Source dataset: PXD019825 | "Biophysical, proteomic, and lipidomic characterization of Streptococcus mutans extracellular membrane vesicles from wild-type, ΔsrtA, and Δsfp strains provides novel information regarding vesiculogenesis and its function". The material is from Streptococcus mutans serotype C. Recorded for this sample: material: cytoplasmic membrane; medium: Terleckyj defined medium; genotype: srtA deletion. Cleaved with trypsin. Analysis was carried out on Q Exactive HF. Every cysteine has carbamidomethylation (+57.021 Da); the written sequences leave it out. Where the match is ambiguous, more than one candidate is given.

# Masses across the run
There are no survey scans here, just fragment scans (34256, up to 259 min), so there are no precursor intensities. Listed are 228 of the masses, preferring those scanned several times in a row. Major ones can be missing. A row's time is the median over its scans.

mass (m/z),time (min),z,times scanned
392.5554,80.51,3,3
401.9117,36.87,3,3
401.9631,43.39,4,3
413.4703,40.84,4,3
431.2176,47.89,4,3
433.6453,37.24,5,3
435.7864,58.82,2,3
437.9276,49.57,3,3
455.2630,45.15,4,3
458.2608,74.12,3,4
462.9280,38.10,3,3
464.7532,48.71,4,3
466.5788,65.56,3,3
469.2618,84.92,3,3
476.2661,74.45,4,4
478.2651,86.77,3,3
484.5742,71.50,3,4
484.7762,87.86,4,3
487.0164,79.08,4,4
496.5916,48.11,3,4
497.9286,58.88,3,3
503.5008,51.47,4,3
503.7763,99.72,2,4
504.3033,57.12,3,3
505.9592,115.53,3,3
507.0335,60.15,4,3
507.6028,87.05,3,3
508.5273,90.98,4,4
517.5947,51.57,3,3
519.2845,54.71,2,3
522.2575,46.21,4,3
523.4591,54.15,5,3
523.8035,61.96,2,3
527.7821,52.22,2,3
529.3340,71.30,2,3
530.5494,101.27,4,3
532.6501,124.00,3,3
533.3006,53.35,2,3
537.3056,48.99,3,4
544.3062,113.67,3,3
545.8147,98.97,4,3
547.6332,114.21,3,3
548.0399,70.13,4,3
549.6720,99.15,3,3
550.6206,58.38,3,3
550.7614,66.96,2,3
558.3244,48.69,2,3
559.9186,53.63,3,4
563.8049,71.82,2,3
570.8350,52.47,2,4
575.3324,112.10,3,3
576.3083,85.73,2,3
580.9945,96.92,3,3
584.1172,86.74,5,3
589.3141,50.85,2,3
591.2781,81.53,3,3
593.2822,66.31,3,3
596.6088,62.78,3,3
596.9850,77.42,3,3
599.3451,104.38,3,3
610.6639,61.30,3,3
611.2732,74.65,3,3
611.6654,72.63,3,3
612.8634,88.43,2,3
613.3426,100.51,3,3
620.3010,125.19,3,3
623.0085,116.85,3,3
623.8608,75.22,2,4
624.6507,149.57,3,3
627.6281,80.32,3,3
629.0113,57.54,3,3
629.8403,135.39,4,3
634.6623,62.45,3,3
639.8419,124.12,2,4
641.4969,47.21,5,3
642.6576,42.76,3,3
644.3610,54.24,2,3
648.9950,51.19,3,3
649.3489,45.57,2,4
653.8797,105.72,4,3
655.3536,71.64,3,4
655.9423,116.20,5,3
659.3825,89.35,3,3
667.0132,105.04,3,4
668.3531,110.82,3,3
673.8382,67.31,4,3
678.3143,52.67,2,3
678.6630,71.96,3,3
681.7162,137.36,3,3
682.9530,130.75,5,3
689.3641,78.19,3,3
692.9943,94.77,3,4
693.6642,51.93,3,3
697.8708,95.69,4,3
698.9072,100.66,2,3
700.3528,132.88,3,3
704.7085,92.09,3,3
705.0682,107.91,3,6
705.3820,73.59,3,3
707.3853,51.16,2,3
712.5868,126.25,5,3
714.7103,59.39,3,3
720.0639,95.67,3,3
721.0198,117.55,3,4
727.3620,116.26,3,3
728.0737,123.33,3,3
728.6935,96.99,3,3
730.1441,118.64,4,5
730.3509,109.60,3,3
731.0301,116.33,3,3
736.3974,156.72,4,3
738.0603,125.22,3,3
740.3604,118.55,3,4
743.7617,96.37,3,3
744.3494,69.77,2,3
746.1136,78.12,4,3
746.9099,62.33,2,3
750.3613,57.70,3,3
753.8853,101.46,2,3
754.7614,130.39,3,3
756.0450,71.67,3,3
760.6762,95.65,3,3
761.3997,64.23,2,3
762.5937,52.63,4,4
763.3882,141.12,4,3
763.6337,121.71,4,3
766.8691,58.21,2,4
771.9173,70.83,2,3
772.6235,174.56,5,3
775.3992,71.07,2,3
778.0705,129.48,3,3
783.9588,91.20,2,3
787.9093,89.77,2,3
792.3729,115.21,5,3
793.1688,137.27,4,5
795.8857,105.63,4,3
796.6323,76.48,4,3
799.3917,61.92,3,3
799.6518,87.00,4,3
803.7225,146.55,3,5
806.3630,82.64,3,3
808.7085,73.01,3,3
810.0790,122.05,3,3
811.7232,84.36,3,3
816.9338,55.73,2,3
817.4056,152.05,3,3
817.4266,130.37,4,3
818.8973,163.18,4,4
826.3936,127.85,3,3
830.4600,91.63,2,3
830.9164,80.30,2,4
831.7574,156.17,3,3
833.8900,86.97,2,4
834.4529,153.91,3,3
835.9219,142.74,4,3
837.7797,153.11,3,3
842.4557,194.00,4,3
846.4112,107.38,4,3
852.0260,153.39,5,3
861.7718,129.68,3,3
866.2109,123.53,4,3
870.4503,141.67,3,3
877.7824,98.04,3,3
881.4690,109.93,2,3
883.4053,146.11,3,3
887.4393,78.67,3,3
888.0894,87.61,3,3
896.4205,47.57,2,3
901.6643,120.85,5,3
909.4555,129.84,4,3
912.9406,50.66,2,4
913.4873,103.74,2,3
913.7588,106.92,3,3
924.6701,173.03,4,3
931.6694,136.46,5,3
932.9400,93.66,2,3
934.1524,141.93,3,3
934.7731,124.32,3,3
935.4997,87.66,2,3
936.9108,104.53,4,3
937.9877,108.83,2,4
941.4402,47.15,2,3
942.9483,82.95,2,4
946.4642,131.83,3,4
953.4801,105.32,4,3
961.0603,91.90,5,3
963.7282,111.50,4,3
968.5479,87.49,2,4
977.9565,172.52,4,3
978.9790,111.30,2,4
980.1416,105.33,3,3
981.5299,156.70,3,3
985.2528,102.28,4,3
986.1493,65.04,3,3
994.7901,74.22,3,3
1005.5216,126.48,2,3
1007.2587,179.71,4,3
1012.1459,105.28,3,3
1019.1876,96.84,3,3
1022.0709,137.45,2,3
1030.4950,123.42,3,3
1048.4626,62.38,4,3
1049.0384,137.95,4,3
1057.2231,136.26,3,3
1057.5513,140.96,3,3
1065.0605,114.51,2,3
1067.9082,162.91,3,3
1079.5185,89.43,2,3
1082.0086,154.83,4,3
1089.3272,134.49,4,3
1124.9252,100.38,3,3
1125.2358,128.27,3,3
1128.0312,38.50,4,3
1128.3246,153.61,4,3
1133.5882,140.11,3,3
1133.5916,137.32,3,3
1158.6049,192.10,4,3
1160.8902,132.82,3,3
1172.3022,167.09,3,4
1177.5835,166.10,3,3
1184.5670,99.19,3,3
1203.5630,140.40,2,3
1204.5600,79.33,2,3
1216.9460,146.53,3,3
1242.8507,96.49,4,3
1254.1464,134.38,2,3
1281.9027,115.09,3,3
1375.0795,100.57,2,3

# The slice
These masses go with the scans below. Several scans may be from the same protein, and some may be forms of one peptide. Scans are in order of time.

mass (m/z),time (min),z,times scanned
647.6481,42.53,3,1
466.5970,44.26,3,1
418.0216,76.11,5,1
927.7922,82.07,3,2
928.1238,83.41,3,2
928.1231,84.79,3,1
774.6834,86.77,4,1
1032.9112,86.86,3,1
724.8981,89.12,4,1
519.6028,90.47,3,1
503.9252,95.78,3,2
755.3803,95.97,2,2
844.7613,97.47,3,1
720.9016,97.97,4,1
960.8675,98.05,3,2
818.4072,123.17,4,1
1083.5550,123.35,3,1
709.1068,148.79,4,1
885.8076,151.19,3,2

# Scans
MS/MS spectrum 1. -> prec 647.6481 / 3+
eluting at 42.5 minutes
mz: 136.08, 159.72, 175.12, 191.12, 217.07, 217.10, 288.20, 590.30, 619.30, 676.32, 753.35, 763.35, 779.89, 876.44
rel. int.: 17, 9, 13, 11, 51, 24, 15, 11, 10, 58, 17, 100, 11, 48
Annotated peaks:
ion	m/z
y1	175.12
y5	619.30
y6	676.32
y7	763.35
y8	876.44
b5	590.30
b6	753.35
a2	191.12
immonium Y	136.08
Candidates, best first:
1. AFKDQYPSQLSGGMQQR, 90%
Protein: Quaternary amine transport ATP-binding protein (IGS65_002935, A0AAX1K3U8)

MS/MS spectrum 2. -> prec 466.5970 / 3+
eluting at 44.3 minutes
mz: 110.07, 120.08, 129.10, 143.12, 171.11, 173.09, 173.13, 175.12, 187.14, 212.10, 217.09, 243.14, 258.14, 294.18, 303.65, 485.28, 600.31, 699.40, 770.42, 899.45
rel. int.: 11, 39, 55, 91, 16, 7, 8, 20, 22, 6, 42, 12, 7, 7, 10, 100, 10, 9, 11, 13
Annotated peaks:
ion	m/z
y1	175.12
y4	485.28
y4(2+)	243.14
y5	600.31
y7	770.42
y8	899.45
b2	171.11
b3	258.14
b7	699.40
a2	143.12
internal PN	212.10
Candidates, best first:
1. GLSLKEAVDPNVR, 99%
Protein: Quaternary amine transport ATP-binding protein (IGS65_002935, A0AAX1K3U8)

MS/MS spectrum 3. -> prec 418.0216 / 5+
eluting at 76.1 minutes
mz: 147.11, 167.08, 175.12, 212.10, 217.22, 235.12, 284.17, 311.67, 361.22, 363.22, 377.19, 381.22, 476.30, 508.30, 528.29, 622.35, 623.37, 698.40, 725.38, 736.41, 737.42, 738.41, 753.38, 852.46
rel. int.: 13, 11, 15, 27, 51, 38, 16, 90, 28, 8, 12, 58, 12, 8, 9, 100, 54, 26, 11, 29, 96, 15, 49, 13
Annotated peaks:
ion	m/z
y1	147.11
y2	284.17
y3	381.22
y4	528.29
y6	698.40
b4	508.30
b5	622.35
b5(2+)	311.67
b6	753.38
b6(2+)	377.19
b7	852.46
internal PH	235.12
Candidates, best first:
1. RHTLNMVFQNFGLFPHK, 99%
Protein: Quaternary amine transport ATP-binding protein (IGS65_002935, A0AAX1K3U8)

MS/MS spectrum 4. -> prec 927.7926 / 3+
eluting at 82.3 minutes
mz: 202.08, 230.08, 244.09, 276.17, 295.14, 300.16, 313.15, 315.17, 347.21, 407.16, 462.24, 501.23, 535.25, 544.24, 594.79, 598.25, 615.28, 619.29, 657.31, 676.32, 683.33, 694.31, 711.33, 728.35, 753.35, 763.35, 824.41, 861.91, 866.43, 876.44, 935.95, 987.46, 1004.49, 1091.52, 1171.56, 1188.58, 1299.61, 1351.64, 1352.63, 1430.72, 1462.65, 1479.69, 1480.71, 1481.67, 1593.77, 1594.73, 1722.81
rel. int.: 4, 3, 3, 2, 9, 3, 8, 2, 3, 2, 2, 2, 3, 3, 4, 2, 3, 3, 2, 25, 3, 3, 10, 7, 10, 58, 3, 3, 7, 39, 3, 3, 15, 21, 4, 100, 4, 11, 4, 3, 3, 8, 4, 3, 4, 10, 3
Relative to scan 1, the neutral mass is about 840.43 Da heavier. Shared peaks include scan 1's y5, y6, y7 and y8. Shifted by that mass: scan 1's b5 to 1430.72 (b13 here), b6 to 1593.77 (b14 here).
Annotated peaks:
ion	m/z
y5	619.29
y6	676.32
y7	763.35
y8	876.44
y9	1004.49
y10	1091.52
y11	1188.58
y11(2+)	594.79
y12	1351.64
y13	1479.69
y14	1594.73
y15	1722.81
y15(2+)	861.91
b3	300.16
b5	501.23
b6	615.28
b7	728.35
b13	1430.72
b14	1593.77
y9-NH3	987.46
y11-NH3	1171.56
y13-NH3	1462.65
b6-NH3	598.25
b7-NH3	711.33
b8-NH3	824.41
internal NS	202.08
internal DN	230.08
internal DQ	244.09
internal FK	276.17
internal PSQ-H2O	295.14
internal PSQ	313.15
internal SNL	315.17
internal AFK	347.21
internal DQY	407.16
internal KDQY	535.25
Candidates, best first:
1. ALDNSNLLAFKDQYPSQLSGGMQQR, 99%
Protein: Quaternary amine transport ATP-binding protein (IGS65_002935, A0AAX1K3U8)

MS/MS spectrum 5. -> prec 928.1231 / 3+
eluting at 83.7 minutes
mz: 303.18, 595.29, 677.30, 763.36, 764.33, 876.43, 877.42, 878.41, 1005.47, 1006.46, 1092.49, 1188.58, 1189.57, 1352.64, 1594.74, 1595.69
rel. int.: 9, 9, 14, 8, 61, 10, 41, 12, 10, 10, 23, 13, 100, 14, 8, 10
Compared with scan 4, this peptide measures about 0.99 Da heavier. Moved by the same mass: that scan's y6 to 677.30, y7 to 764.33, y8 to 877.42, y9 to 1005.47, y10 to 1092.49.
Annotated peaks:
ion	m/z
y2	303.18
y6	677.30
y7	764.33
y8	877.42
y9	1005.47
y10	1092.49
y11	1189.57
y11(2+)	595.29
y12	1352.64
y14	1595.69
Candidates, best first:
1. ALDNSNLLAFKDQYPSQLSGGMQ[Deamidated]QR, 70%
2. ALDNSNLLAFKDQYPSQLSGGMQQ[Deamidated]R, 15%
3. another sequence or form, 15%
The doubt is over which residue is modified.
Protein: Quaternary amine transport ATP-binding protein (IGS65_002935, A0AAX1K3U8)

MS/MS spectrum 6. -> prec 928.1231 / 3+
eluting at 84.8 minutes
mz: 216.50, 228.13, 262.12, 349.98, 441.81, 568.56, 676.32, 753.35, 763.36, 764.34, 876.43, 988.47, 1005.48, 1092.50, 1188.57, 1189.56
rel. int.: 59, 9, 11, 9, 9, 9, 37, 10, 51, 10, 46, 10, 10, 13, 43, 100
Compared with scan 4, the neutral mass is about 0.99 Da heavier. Recurring here: scan 4's y6, y7 and y8. Shifted by that mass: scan 4's y9 to 1005.48, y10 to 1092.50, y11 to 1189.56.
Annotated peaks:
ion	m/z
y6	676.32
y7	763.36
y8	876.43
y9	1005.48
y10	1092.50
y11	1189.56
internal NL	228.13
Candidates, best first:
1. ALDNSNLLAFKDQYPSQ[Deamidated]LSGGMQQR, 85%
2. another sequence or form, 15%
Protein: Quaternary amine transport ATP-binding protein (IGS65_002935, A0AAX1K3U8)

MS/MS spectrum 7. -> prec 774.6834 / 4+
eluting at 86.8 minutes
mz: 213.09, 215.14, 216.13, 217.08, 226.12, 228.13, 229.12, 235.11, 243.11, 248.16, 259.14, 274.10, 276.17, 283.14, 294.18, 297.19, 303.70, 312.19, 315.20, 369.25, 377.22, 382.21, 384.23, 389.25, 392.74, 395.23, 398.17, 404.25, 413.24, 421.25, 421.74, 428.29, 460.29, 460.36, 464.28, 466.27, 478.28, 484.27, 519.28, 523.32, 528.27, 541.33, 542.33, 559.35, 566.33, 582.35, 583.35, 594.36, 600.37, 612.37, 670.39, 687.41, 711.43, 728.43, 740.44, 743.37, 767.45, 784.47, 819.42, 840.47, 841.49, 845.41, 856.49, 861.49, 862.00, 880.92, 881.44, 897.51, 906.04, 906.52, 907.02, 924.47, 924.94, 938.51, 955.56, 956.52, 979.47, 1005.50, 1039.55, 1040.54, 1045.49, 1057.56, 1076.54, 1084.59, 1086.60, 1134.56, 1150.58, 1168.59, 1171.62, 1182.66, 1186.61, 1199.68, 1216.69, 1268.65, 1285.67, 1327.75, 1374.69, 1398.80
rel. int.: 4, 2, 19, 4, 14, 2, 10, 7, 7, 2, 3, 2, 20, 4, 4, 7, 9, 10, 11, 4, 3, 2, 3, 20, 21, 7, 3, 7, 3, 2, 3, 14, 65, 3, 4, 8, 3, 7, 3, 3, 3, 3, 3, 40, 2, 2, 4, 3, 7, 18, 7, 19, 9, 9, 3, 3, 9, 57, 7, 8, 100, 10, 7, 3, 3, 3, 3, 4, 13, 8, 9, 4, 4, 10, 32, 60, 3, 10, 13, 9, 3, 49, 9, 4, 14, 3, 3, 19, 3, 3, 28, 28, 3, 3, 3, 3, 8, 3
Annotated peaks:
ion	m/z
y2	276.17
y3	389.25
y4	460.29
y5	559.35
y6	687.41
y7	784.47
y7(2+)	392.74
y8	841.49
y8(2+)	421.25
y9	956.52
y10	1057.56
y11	1186.61
y12	1285.67
b2	216.13
b3	315.20
b4	428.29
b6	600.37
b7	728.43
b8(2+)	421.74
b9	955.56
b9(2+)	478.28
b10	1086.60
b11	1199.68
y2-NH3	259.14
y5-NH3	542.33
y6-NH3	670.39
y7-NH3	767.45
y7-NH3(2+)	384.23
y10-H2O	1039.55
y10-NH3	1040.54
y11-H2O	1168.59
y12-NH3	1268.65
b3-H2O	297.19
b6-H2O	582.35
b6-NH3	583.35
b11-NH3	1182.66
b16-NH3(2+)	862.00
b17-NH3(2+)	897.51
internal LT	215.14
internal TD	217.08
internal PQ	226.12
internal NI	228.13
internal VE	229.12
internal QN	243.11
internal TDG	274.10
internal GPQ	283.14
internal PLT-H2O	294.18
internal PLT	312.19
internal GPQV	382.21
internal DGPQ	398.17
internal PLTT	413.24
internal PLTTA	484.27
Candidates, best first:
1. SKVLTAQNIMIKPLTTAVETDGPQVALTR, 99%
Protein: Quaternary amine transport ATP-binding protein (IGS65_002935, A0AAX1K3U8)

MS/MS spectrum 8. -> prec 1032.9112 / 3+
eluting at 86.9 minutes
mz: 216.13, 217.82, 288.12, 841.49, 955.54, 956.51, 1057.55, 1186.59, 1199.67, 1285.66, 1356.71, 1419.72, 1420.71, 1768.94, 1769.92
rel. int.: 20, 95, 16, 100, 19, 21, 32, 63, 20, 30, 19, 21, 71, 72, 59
Annotated peaks:
ion	m/z
y8	841.49
y9	956.51
y10	1057.55
y11	1186.59
y12	1285.66
y13	1356.71
y17	1768.94
b2	216.13
b9	955.54
b11	1199.67
Candidates, best first:
1. SKVLTAQNIMIKPLTTAVETDGPQVALTR via the M+1 peak, 90%
Protein: Quaternary amine transport ATP-binding protein (IGS65_002935, A0AAX1K3U8)

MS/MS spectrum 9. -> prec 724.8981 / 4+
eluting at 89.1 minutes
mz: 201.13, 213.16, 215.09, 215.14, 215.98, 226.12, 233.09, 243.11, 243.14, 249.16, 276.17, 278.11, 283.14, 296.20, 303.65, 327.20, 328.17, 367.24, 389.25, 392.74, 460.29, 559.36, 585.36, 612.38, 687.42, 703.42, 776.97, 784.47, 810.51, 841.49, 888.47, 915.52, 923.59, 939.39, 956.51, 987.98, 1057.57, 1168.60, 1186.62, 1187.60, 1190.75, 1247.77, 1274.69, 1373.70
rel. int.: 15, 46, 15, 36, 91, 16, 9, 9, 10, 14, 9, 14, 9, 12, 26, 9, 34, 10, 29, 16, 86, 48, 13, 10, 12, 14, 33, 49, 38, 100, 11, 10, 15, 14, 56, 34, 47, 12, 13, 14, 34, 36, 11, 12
Compared with scan 7, the neutral mass is about 199.14 Da lighter. Shared peaks include scan 7's y5, y6, y7, y7(2+), y8, y9, y10 and y11.
Annotated peaks:
ion	m/z
y2	276.17
y3	389.25
y4	460.29
y5	559.36
y6	687.42
y7	784.47
y7(2+)	392.74
y8	841.49
y9	956.51
y10	1057.57
y11	1186.62
b2	213.16
y11-H2O	1168.60
b3-H2O	296.20
b4-H2O	367.24
internal LT	215.14
internal PQ	226.12
internal QN	243.11
internal GPQ	283.14
Candidates, best first:
1. VLTAQNIM[Oxidation]IKPLTTAVETDGPQVALTR, 90%
Protein: Quaternary amine transport ATP-binding protein (IGS65_002935, A0AAX1K3U8)
Probable co-eluting peptide: MTIYNFSAGPAVLPKPVLEK (3+), giving b2 233.09, y5 585.36, y7 810.51, y11 1190.75, y12 1247.77

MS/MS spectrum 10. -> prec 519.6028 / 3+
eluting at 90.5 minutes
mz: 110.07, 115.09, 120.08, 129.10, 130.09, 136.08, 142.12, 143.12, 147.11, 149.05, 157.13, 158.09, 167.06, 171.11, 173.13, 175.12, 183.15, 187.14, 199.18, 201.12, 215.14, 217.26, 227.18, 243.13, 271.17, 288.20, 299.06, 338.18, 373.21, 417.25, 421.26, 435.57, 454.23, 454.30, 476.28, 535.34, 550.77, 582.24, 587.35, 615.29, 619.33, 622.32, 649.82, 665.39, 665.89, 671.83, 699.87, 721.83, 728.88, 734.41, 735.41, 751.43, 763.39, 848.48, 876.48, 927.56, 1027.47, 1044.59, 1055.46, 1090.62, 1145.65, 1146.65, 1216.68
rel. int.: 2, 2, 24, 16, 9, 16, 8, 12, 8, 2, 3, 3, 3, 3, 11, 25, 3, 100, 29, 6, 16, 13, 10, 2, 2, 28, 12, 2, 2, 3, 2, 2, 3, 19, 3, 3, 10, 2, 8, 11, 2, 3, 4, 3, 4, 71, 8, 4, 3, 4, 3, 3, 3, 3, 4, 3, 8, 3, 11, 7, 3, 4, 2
Annotated peaks:
ion	m/z
y1	175.12
y2	288.20
y3	417.25
y5	587.35
y6	734.41
y9(2+)	550.77
y10(2+)	615.29
y11(2+)	671.83
b2	215.14
b9	1027.47
y1-NH3	158.09
y2-NH3	271.17
a2	187.14
internal GL-CO	143.12
internal GL	171.11
internal IL-CO	199.18
internal IL	227.18
internal LE	243.13
immonium F	120.08
Candidates, best first:
1. TILENTEFGLELR with a sodium ion in place of a proton (+21.982 Da); the site is not settled, 90%
Protein: Quaternary amine transport ATP-binding protein (IGS65_002935, A0AAX1K3U8)

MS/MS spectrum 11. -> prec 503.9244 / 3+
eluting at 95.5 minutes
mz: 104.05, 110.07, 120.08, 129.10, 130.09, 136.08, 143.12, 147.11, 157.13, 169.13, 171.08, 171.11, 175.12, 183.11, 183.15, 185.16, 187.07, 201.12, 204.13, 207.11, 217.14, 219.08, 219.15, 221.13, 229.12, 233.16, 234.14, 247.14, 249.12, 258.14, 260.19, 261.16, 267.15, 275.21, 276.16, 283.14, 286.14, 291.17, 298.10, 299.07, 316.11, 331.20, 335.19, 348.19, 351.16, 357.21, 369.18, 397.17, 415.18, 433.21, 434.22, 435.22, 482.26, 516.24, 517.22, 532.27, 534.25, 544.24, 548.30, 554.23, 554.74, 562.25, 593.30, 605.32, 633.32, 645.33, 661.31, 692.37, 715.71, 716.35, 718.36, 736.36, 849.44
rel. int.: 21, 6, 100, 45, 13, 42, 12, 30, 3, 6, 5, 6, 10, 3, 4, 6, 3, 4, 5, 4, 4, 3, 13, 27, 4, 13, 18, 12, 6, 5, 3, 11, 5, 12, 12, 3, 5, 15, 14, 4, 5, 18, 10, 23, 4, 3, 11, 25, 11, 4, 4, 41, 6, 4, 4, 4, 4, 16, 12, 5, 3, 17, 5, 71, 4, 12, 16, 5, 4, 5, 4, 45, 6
Annotated peaks:
ion	m/z
y1	147.11
y2	204.13
y3	291.17
y4	348.19
y5	435.22
y6	548.30
y7	605.32
y8	736.36
y9	849.44
b2	187.07
b3	316.11
b4	415.18
b5	562.25
b6	661.31
y1-H2O	129.10
y1-NH3	130.09
y8-H2O	718.36
b3-H2O	298.10
b4-H2O	397.17
b5-H2O	544.24
a5	534.25
internal GL-CO	143.12
internal GL	171.11
internal LS-H2O	183.11
internal LS	201.12
internal VF-CO	219.15
internal EV	229.12
internal VF	247.14
internal GLS	258.14
internal GEV	286.14
internal GEVF	433.21
immonium M	104.05
immonium F	120.08
Candidates, best first:
1. EGEVFVIMGLSGSGK, 99%
Protein: Quaternary amine transport ATP-binding protein (IGS65_002935, A0AAX1K3U8)
Probable co-eluting peptide: FILSDGYAYFTSK (3+), giving y2 234.14, b2 261.16, y3 335.19, y4 482.26, b6 633.32, y5 645.33

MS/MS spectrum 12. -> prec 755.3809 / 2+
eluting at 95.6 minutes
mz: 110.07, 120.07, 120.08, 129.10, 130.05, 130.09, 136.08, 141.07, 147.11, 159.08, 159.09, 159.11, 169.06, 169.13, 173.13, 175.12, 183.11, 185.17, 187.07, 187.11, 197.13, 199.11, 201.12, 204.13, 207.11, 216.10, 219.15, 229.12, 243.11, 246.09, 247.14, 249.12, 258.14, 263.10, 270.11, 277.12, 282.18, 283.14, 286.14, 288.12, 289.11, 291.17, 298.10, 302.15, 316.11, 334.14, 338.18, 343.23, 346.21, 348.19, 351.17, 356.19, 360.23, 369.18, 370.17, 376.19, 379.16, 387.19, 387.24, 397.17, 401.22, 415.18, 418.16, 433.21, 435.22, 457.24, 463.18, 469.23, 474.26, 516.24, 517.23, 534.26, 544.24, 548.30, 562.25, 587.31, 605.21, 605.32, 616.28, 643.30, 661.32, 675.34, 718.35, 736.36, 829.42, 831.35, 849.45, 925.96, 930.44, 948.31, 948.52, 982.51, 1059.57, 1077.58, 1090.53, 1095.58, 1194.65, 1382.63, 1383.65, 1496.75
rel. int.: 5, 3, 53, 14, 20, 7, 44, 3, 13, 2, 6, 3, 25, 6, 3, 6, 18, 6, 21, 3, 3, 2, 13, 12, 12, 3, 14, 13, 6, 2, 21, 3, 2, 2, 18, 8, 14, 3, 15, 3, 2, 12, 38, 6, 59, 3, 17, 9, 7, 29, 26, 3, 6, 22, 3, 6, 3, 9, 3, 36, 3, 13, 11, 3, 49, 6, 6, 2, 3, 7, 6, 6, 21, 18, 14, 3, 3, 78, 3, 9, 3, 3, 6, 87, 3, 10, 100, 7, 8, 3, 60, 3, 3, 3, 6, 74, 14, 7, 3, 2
The same neutral mass as scan 11, in a different charge state and at about the same time. Shared peaks include that scan's y2, y3, y4, y5, y6, y7, y8 and y9.
Annotated peaks:
ion	m/z
y1	147.11
y2	204.13
y3	291.17
y4	348.19
y5	435.22
y6	548.30
y7	605.32
y8	736.36
y9	849.45
y10	948.52
y11	1095.58
y12	1194.65
b2	187.07
b3	316.11
b4	415.18
b5	562.25
b6	661.32
y1-H2O	129.10
y1-NH3	130.09
y2-NH3	187.11
y7-H2O	587.31
y8-H2O	718.35
y11-H2O	1077.58
b2-H2O	169.06
b3-H2O	298.10
b4-H2O	397.17
b5-H2O	544.24
b6-H2O	643.30
a2	159.08
a3	288.12
a4	387.19
internal LS-CO	173.13
internal LS-H2O	183.11
internal LS	201.12
internal VF-CO	219.15
internal EV	229.12
internal VF	247.14
internal GLS	258.14
internal GEV	286.14
internal SGSG	289.11
internal IMG	302.15
internal VFV	346.21
internal FVI	360.23
internal EVF	376.19
internal VIMG	401.22
internal GEVF	433.21
immonium F	120.08
Candidates, best first:
1. EGEVFVIMGLSGSGK, 99%
Protein: Quaternary amine transport ATP-binding protein (IGS65_002935, A0AAX1K3U8)

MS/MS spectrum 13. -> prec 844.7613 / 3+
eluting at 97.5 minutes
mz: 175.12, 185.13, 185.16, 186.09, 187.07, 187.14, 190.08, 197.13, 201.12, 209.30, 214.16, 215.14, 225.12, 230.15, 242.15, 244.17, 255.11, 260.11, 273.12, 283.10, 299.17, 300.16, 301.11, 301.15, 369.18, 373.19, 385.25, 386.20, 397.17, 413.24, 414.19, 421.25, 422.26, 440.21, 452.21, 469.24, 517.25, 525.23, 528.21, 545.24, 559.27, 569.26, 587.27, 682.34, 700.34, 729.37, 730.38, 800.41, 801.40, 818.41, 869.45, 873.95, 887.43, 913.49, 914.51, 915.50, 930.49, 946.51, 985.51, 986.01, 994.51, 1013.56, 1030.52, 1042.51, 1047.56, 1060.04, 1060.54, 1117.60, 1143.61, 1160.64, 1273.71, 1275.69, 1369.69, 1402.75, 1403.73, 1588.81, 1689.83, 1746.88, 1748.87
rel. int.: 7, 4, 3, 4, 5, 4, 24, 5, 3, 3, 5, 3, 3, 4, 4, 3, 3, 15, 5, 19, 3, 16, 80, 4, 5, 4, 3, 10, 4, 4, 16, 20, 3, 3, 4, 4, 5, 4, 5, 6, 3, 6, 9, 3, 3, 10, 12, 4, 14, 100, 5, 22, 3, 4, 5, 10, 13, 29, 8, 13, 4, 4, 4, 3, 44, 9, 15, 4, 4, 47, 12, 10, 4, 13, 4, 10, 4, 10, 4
Annotated peaks:
ion	m/z
y1	175.12
y3	421.25
y7	818.41
y8	946.51
y9	1047.56
y10	1160.64
y11	1273.71
y12	1402.75
y14	1588.81
y16	1746.88
y16(2+)	873.95
y17(2+)	930.49
y18(2+)	994.51
y19(2+)	1060.04
b3	301.11
b4	414.19
b5	545.24
y7-H2O	800.41
y7-NH3	801.40
y9-NH3	1030.52
y10-NH3	1143.61
y18-H2O(2+)	985.51
y18-NH3(2+)	986.01
b3-H2O	283.10
b4-NH3	397.17
b5-NH3	528.21
a3	273.12
a4	386.20
a5	517.25
internal GQ	186.09
internal GE	187.07
internal LT-CO	187.14
internal LT-H2O	197.13
internal QI-CO	214.16
internal LT	215.14
internal TK	230.15
internal QI	242.15
internal MQ	260.11
internal GQI	299.17
internal QIM	373.19
y19(2+) iso1	1060.54
Candidates, best first:
1. DGQIMQIGTGEEILTKPANDFVR, 99%
Protein: Quaternary amine transport ATP-binding protein (IGS65_002935, A0AAX1K3U8)

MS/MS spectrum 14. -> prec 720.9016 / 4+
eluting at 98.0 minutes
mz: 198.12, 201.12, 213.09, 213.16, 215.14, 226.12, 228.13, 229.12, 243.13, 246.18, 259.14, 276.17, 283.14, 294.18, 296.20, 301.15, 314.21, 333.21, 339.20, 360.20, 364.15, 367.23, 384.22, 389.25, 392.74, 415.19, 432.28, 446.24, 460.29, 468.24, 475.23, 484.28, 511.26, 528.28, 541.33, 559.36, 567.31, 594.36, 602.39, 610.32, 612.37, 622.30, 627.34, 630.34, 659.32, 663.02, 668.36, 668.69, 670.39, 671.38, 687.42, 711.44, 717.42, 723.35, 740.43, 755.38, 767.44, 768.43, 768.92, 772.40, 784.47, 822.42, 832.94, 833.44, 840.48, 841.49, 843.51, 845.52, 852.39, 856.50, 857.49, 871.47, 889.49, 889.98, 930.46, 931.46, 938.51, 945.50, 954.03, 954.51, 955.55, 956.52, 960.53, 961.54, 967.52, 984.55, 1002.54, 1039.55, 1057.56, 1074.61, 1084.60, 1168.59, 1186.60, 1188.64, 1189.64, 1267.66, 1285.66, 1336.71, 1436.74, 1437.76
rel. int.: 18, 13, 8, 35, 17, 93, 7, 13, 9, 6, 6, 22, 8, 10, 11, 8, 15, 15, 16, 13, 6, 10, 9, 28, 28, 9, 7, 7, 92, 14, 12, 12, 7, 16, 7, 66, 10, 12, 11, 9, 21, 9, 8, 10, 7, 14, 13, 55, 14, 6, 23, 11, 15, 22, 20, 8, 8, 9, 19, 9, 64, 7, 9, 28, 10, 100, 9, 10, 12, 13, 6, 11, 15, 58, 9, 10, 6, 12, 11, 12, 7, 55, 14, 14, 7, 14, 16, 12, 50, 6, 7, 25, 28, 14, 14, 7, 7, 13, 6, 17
Relative to scan 9, the neutral mass is about 15.99 Da lighter. Shared peaks include that scan's y5, y6, y7, y7(2+), y8, y9, y10 and y11.
Annotated peaks:
ion	m/z
y2	276.17
y3	389.25
y4	460.29
y5	559.36
y6	687.42
y7	784.47
y7(2+)	392.74
y8	841.49
y9	956.52
y10	1057.56
y11	1186.60
y12	1285.66
b2	213.16
b3	314.21
b6	627.34
b7	740.43
b8	871.47
b9	984.55
y2-NH3	259.14
y6-NH3	670.39
y7-NH3	767.44
y7-NH3(2+)	384.22
y9-H2O	938.51
y10-H2O	1039.55
y11-H2O	1168.59
y12-H2O	1267.66
b3-H2O	296.20
b4-H2O	367.23
b9-NH3	967.52
internal PQ-CO	198.12
internal VE-CO	201.12
internal LT	215.14
internal PQ	226.12
internal NI	228.13
internal VE	229.12
internal GPQ	283.14
internal TAQ	301.15
internal TAQN	415.19
internal PLTTA	484.28
Candidates, best first:
1. VLTAQNIMIKPLTTAVETDGPQVALTR, 99%
Protein: Quaternary amine transport ATP-binding protein (IGS65_002935, A0AAX1K3U8)

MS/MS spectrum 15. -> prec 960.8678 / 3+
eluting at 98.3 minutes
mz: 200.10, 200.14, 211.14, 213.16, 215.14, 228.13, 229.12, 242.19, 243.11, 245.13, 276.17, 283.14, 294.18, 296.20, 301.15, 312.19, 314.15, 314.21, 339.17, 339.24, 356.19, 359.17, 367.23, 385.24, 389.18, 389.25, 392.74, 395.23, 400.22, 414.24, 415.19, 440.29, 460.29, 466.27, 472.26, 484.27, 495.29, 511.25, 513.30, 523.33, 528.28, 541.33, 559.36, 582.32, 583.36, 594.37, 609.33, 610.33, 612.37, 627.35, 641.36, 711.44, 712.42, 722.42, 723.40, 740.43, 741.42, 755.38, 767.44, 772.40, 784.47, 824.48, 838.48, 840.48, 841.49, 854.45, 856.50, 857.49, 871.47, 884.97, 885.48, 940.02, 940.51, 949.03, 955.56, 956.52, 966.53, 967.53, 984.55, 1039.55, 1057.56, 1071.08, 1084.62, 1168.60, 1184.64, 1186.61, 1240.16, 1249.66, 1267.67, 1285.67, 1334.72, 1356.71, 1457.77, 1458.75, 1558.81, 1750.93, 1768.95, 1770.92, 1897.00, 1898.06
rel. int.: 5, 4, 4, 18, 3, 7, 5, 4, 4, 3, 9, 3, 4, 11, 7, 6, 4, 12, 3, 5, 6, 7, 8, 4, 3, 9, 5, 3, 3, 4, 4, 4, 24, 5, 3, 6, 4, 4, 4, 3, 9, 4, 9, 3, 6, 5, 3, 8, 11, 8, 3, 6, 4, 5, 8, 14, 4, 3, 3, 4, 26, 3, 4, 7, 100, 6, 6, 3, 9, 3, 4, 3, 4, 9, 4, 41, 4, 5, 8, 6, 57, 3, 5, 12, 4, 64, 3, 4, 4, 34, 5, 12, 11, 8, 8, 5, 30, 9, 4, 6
Same neutral mass as scan 14, at another charge and at about the same time. Shared peaks include scan 14's y5, y7, y7(2+), y8, y9, y10, y11 and y12.
Annotated peaks:
ion	m/z
y2	276.17
y3	389.25
y4	460.29
y5	559.36
y7	784.47
y7(2+)	392.74
y8	841.49
y9	956.52
y10	1057.56
y11	1186.61
y12	1285.67
y13	1356.71
y14	1457.77
y15	1558.81
y17	1768.95
y17(2+)	884.97
y18(2+)	949.03
y20(2+)	1071.08
y22(2+)	1184.64
y25(2+)	1334.72
b2	213.16
b3	314.21
b4	385.24
b5	513.30
b6	627.35
b7	740.43
b8	871.47
b9	984.55
b13(2+)	712.42
y7-NH3	767.44
y10-H2O	1039.55
y11-H2O	1168.60
y12-H2O	1267.67
y17-H2O	1750.93
y18-H2O(2+)	940.02
y18-NH3(2+)	940.51
y23-NH3(2+)	1240.16
b3-H2O	296.20
b4-H2O	367.23
b5-H2O	495.29
b6-H2O	609.33
b6-NH3	610.33
b7-H2O	722.42
b7-NH3	723.40
b8-NH3	854.45
b9-H2O	966.53
b9-NH3	967.53
internal AQ	200.10
internal NI-CO	200.14
internal PL	211.14
internal LT	215.14
internal NI	228.13
internal VE	229.12
internal IK	242.19
internal QN	243.11
internal IM	245.13
internal GPQ	283.14
internal PLT-H2O	294.18
internal TAQ	301.15
internal PLT	312.19
internal AQN	314.15
internal IKP	339.24
internal QNI	356.19
internal NIM	359.17
internal LTAQ	414.24
internal TAQN	415.19
internal KPLT	440.29
internal NIMI	472.26
internal PLTTA	484.27
y17(2+) iso1	885.48
Candidates, best first:
1. VLTAQNIMIKPLTTAVETDGPQVALTR, 99%
Protein: Quaternary amine transport ATP-binding protein (IGS65_002935, A0AAX1K3U8)

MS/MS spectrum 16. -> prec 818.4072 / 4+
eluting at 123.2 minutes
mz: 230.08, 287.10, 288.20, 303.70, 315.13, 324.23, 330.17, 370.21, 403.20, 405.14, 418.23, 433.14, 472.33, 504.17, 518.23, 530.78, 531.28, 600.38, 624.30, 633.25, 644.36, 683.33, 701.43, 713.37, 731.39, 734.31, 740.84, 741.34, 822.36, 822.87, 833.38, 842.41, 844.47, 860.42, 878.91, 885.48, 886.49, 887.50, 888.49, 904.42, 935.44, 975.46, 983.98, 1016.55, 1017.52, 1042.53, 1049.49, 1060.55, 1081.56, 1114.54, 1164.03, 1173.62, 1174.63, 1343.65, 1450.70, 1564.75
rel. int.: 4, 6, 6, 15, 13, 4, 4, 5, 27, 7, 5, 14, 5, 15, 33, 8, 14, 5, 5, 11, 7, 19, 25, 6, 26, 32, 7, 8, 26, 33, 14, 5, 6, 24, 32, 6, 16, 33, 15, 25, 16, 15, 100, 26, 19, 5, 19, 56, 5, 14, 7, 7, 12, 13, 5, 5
Annotated peaks:
ion	m/z
y3	403.20
y4	518.23
y5	633.25
y6	734.31
y7	833.38
y8	904.42
y10	1114.54
y13	1343.65
y14(2+)	740.84
y15(2+)	822.36
y16(2+)	878.91
y17(2+)	935.44
y18(2+)	983.98
y19(2+)	1049.49
b5	531.28
b7	731.39
b8	844.47
b10	1060.55
b10(2+)	530.78
b11	1173.62
y18-NH3(2+)	975.46
b7-H2O	713.37
b10-H2O	1042.53
internal DN	230.08
internal PLI	324.23
internal PLIYD[Cation:Na]	624.30
y14(2+) iso1	741.34
y15(2+) iso1	822.87
Candidates, best first:
1. TVSKDTVITDIMPLIYDSAAPIAVTDDNNR plus a sodium ion in place of a proton (+21.982 Da), site not determined, 90%
Protein: Quaternary amine transport ATP-binding protein (IGS65_002935, A0AAX1K3U8)

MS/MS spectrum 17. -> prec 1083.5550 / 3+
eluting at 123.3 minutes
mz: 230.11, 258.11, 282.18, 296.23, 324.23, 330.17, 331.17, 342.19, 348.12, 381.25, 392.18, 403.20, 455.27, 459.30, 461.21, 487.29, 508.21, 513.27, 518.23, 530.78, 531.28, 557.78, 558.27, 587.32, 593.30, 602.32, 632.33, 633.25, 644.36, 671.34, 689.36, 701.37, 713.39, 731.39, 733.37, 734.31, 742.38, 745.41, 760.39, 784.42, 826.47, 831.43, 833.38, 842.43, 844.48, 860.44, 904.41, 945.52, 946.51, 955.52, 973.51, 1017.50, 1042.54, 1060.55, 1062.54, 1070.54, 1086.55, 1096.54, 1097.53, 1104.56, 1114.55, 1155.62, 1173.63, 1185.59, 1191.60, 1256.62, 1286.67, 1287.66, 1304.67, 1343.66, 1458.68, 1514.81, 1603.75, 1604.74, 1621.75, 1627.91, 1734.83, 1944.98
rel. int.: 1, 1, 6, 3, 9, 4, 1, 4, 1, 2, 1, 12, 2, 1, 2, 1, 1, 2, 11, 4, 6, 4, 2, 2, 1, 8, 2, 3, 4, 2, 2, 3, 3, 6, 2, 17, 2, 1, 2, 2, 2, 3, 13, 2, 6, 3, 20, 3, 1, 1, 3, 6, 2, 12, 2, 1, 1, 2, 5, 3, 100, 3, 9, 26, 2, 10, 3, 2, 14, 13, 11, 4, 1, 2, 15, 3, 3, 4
Against scan 16, the neutral mass is about 21.96 Da lighter. Recurring here: that scan's y3, y4, y5, y6, y7, y8, y10 and y13.
Annotated peaks:
ion	m/z
y3	403.20
y4	518.23
y5	633.25
y6	734.31
y7	833.38
y8	904.41
y9	1017.50
y10	1114.55
y10(2+)	557.78
y11	1185.59
y11(2+)	593.30
y12	1256.62
y13	1343.66
y14	1458.68
y15	1621.75
y16	1734.83
y18	1944.98
b5	531.28
b6	632.33
b7	731.39
b8	844.48
b9	945.52
b10	1060.55
b10(2+)	530.78
b11	1173.63
b11(2+)	587.32
b12	1304.67
b13(2+)	701.37
b14	1514.81
b15	1627.91
y10-H2O	1096.54
y10-NH3	1097.53
y15-H2O	1603.75
y15-NH3	1604.74
y20-NH3(2+)	1086.55
b5-H2O	513.27
b7-H2O	713.39
b8-H2O	826.47
b10-H2O	1042.54
b11-H2O	1155.62
b12-H2O	1286.67
b12-NH3	1287.66
internal SAA	230.11
internal API	282.18
internal PLI	324.23
internal ITD	330.17
internal IMP	342.19
internal PIAV	381.25
internal IYD	392.18
internal IMPL	455.27
internal TDIM	461.21
internal PLIY	487.29
internal PLIYD	602.32
internal PLIYDS	689.36
Candidates, best first:
1. TVSKDTVITDIMPLIYDSAAPIAVTDDNNR, 99%
Protein: Quaternary amine transport ATP-binding protein (IGS65_002935, A0AAX1K3U8)

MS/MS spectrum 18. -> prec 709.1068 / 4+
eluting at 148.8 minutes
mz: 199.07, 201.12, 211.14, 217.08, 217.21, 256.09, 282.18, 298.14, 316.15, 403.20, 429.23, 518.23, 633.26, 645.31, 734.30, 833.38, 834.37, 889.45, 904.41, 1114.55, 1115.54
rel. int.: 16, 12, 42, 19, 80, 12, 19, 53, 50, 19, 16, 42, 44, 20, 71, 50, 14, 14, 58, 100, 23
Relative to scan 17, the neutral mass is about 415.25 Da lighter. The peaks in common include scan 17's y3, y4, y5, y6, y7, y8 and y10. Moved by the same mass: scan 17's b6 to 217.08 (b2 here), b7 to 316.15 (b3 here), b8 to 429.23 (b4 here), b10 to 645.31 (b6 here).
Annotated peaks:
ion	m/z
y3	403.20
y4	518.23
y5	633.26
y6	734.30
y7	833.38
y8	904.41
y10	1114.55
b2	217.08
b3	316.15
b4	429.23
b6	645.31
b2-H2O	199.07
b3-H2O	298.14
internal TV	201.12
internal PL	211.14
internal API	282.18
Candidates, best first:
1. DTVITDIMPLIYDSAAPIAVTDDNNR, 90%
Protein: Quaternary amine transport ATP-binding protein (IGS65_002935, A0AAX1K3U8)

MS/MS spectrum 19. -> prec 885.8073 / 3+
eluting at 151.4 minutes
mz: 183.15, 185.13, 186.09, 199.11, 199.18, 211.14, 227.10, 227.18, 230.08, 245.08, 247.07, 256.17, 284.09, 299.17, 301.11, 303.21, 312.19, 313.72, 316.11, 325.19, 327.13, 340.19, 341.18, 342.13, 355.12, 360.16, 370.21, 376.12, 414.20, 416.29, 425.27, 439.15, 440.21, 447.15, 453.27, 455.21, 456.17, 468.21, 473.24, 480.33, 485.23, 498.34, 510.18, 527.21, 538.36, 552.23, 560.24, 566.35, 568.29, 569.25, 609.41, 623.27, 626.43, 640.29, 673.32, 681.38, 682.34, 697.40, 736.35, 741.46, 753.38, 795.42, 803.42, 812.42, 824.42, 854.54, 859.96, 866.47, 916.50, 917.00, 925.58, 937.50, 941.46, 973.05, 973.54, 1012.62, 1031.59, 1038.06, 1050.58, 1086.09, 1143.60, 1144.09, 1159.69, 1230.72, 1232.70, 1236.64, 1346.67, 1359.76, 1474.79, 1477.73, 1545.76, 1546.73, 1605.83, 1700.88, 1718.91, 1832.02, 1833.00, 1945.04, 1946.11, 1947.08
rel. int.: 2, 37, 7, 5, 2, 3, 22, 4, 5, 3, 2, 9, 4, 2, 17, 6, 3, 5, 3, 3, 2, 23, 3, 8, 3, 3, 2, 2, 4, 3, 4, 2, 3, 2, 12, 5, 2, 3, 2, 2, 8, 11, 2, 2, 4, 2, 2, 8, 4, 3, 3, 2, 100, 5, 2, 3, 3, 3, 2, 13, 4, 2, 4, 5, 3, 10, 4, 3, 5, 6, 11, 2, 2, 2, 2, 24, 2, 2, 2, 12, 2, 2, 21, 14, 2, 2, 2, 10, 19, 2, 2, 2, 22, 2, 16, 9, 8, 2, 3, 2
Annotated peaks:
ion	m/z
y2	303.21
y3	416.29
y5	626.43
y5(2+)	313.72
y6	741.46
y7	854.54
y8	925.58
y10	1159.69
y11	1230.72
y12	1359.76
y13	1474.79
y14	1605.83
y14(2+)	803.42
y15	1718.91
y15(2+)	859.96
y16(2+)	916.50
y17(2+)	973.05
y19(2+)	1086.09
y20(2+)	1143.60
b2	185.13
b3	256.17
b4	370.21
b5	485.23
b8	824.42
b9	937.50
b10	1050.58
y5-NH3	609.41
b5-NH3	468.21
internal PL-CO	183.15
internal AN	186.09
internal PE-CO	199.11
internal IL-CO	199.18
internal PL	211.14
internal PE	227.10
internal IL	227.18
internal ND	230.08
internal DE	245.08
internal MD	247.07
internal LAN	299.17
internal AND	301.11
internal DEA	316.11
internal NDP	327.13
internal PEI	340.19
internal DPE	342.13
internal LMD	360.16
internal MDE	376.12
internal LAND	414.20
internal MDEA	447.15
internal PEIL	453.27
internal DPEI	455.21
internal NDPE	456.17
internal LLMD	473.24
internal PLIR	480.33
internal PEILL	566.35
y16(2+) iso1	917.00
Candidates, best first:
1. ALANDPEILLMDEAFSALDPLIRK, 99%
Protein: Quaternary amine transport ATP-binding protein (IGS65_002935, A0AAX1K3U8)

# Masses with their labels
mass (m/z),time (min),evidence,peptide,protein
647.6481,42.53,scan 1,AFKDQYPSQLSGGMQQR,Quaternary amine transport ATP-binding protein (A0AAX1K3U8)
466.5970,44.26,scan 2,GLSLKEAVDPNVR,Quaternary amine transport ATP-binding protein (A0AAX1K3U8)
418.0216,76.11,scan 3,RHTLNMVFQNFGLFPHK,Quaternary amine transport ATP-binding protein (A0AAX1K3U8)
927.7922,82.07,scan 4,ALDNSNLLAFKDQYPSQLSGGMQQR,Quaternary amine transport ATP-binding protein (A0AAX1K3U8)
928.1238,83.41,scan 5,ALDNSNLLAFKDQYPSQLSGGMQ[Deamidated]QR (site uncertain),Quaternary amine transport ATP-binding protein (A0AAX1K3U8)
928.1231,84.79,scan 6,ALDNSNLLAFKDQYPSQ[Deamidated]LSGGMQQR,Quaternary amine transport ATP-binding protein (A0AAX1K3U8)
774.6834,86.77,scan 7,SKVLTAQNIMIKPLTTAVETDGPQVALTR,Quaternary amine transport ATP-binding protein (A0AAX1K3U8)
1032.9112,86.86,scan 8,SKVLTAQNIMIKPLTTAVETDGPQVALTR via the M+1 peak,Quaternary amine transport ATP-binding protein (A0AAX1K3U8)
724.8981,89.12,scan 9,VLTAQNIM[Oxidation]IKPLTTAVETDGPQVALTR,Quaternary amine transport ATP-binding protein (A0AAX1K3U8)
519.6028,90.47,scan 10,"TILENTEFGLELR plus a sodium ion in place of a proton (+21.982 Da), site not determined",Quaternary amine transport ATP-binding protein (A0AAX1K3U8)
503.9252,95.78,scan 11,EGEVFVIMGLSGSGK,Quaternary amine transport ATP-binding protein (A0AAX1K3U8)
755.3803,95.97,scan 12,EGEVFVIMGLSGSGK,Quaternary amine transport ATP-binding protein (A0AAX1K3U8)
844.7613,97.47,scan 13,DGQIMQIGTGEEILTKPANDFVR,Quaternary amine transport ATP-binding protein (A0AAX1K3U8)
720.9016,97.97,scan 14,VLTAQNIMIKPLTTAVETDGPQVALTR,Quaternary amine transport ATP-binding protein (A0AAX1K3U8)
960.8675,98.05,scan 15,VLTAQNIMIKPLTTAVETDGPQVALTR,Quaternary amine transport ATP-binding protein (A0AAX1K3U8)
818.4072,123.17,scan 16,"TVSKDTVITDIMPLIYDSAAPIAVTDDNNR plus a sodium ion in place of a proton (+21.982 Da), site not determined",Quaternary amine transport ATP-binding protein (A0AAX1K3U8)
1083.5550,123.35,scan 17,TVSKDTVITDIMPLIYDSAAPIAVTDDNNR,Quaternary amine transport ATP-binding protein (A0AAX1K3U8)
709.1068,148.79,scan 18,DTVITDIMPLIYDSAAPIAVTDDNNR,Quaternary amine transport ATP-binding protein (A0AAX1K3U8)
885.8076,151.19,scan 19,ALANDPEILLMDEAFSALDPLIRK,Quaternary amine transport ATP-binding protein (A0AAX1K3U8)

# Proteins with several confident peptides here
- Scans 1, 2, 3, 4, 5, 6, 7, 8, 9, 10, 11, 12, 13, 14, 15, 16, 17, 18 and 19: 12 peptides of Quaternary amine transport ATP-binding protein (IGS65_002935, A0AAX1K3U8). These scans cover residues 52-66, 104-133, 147-171, 177-200, 239-261, 270-298 and 332-374 of its 402 residues.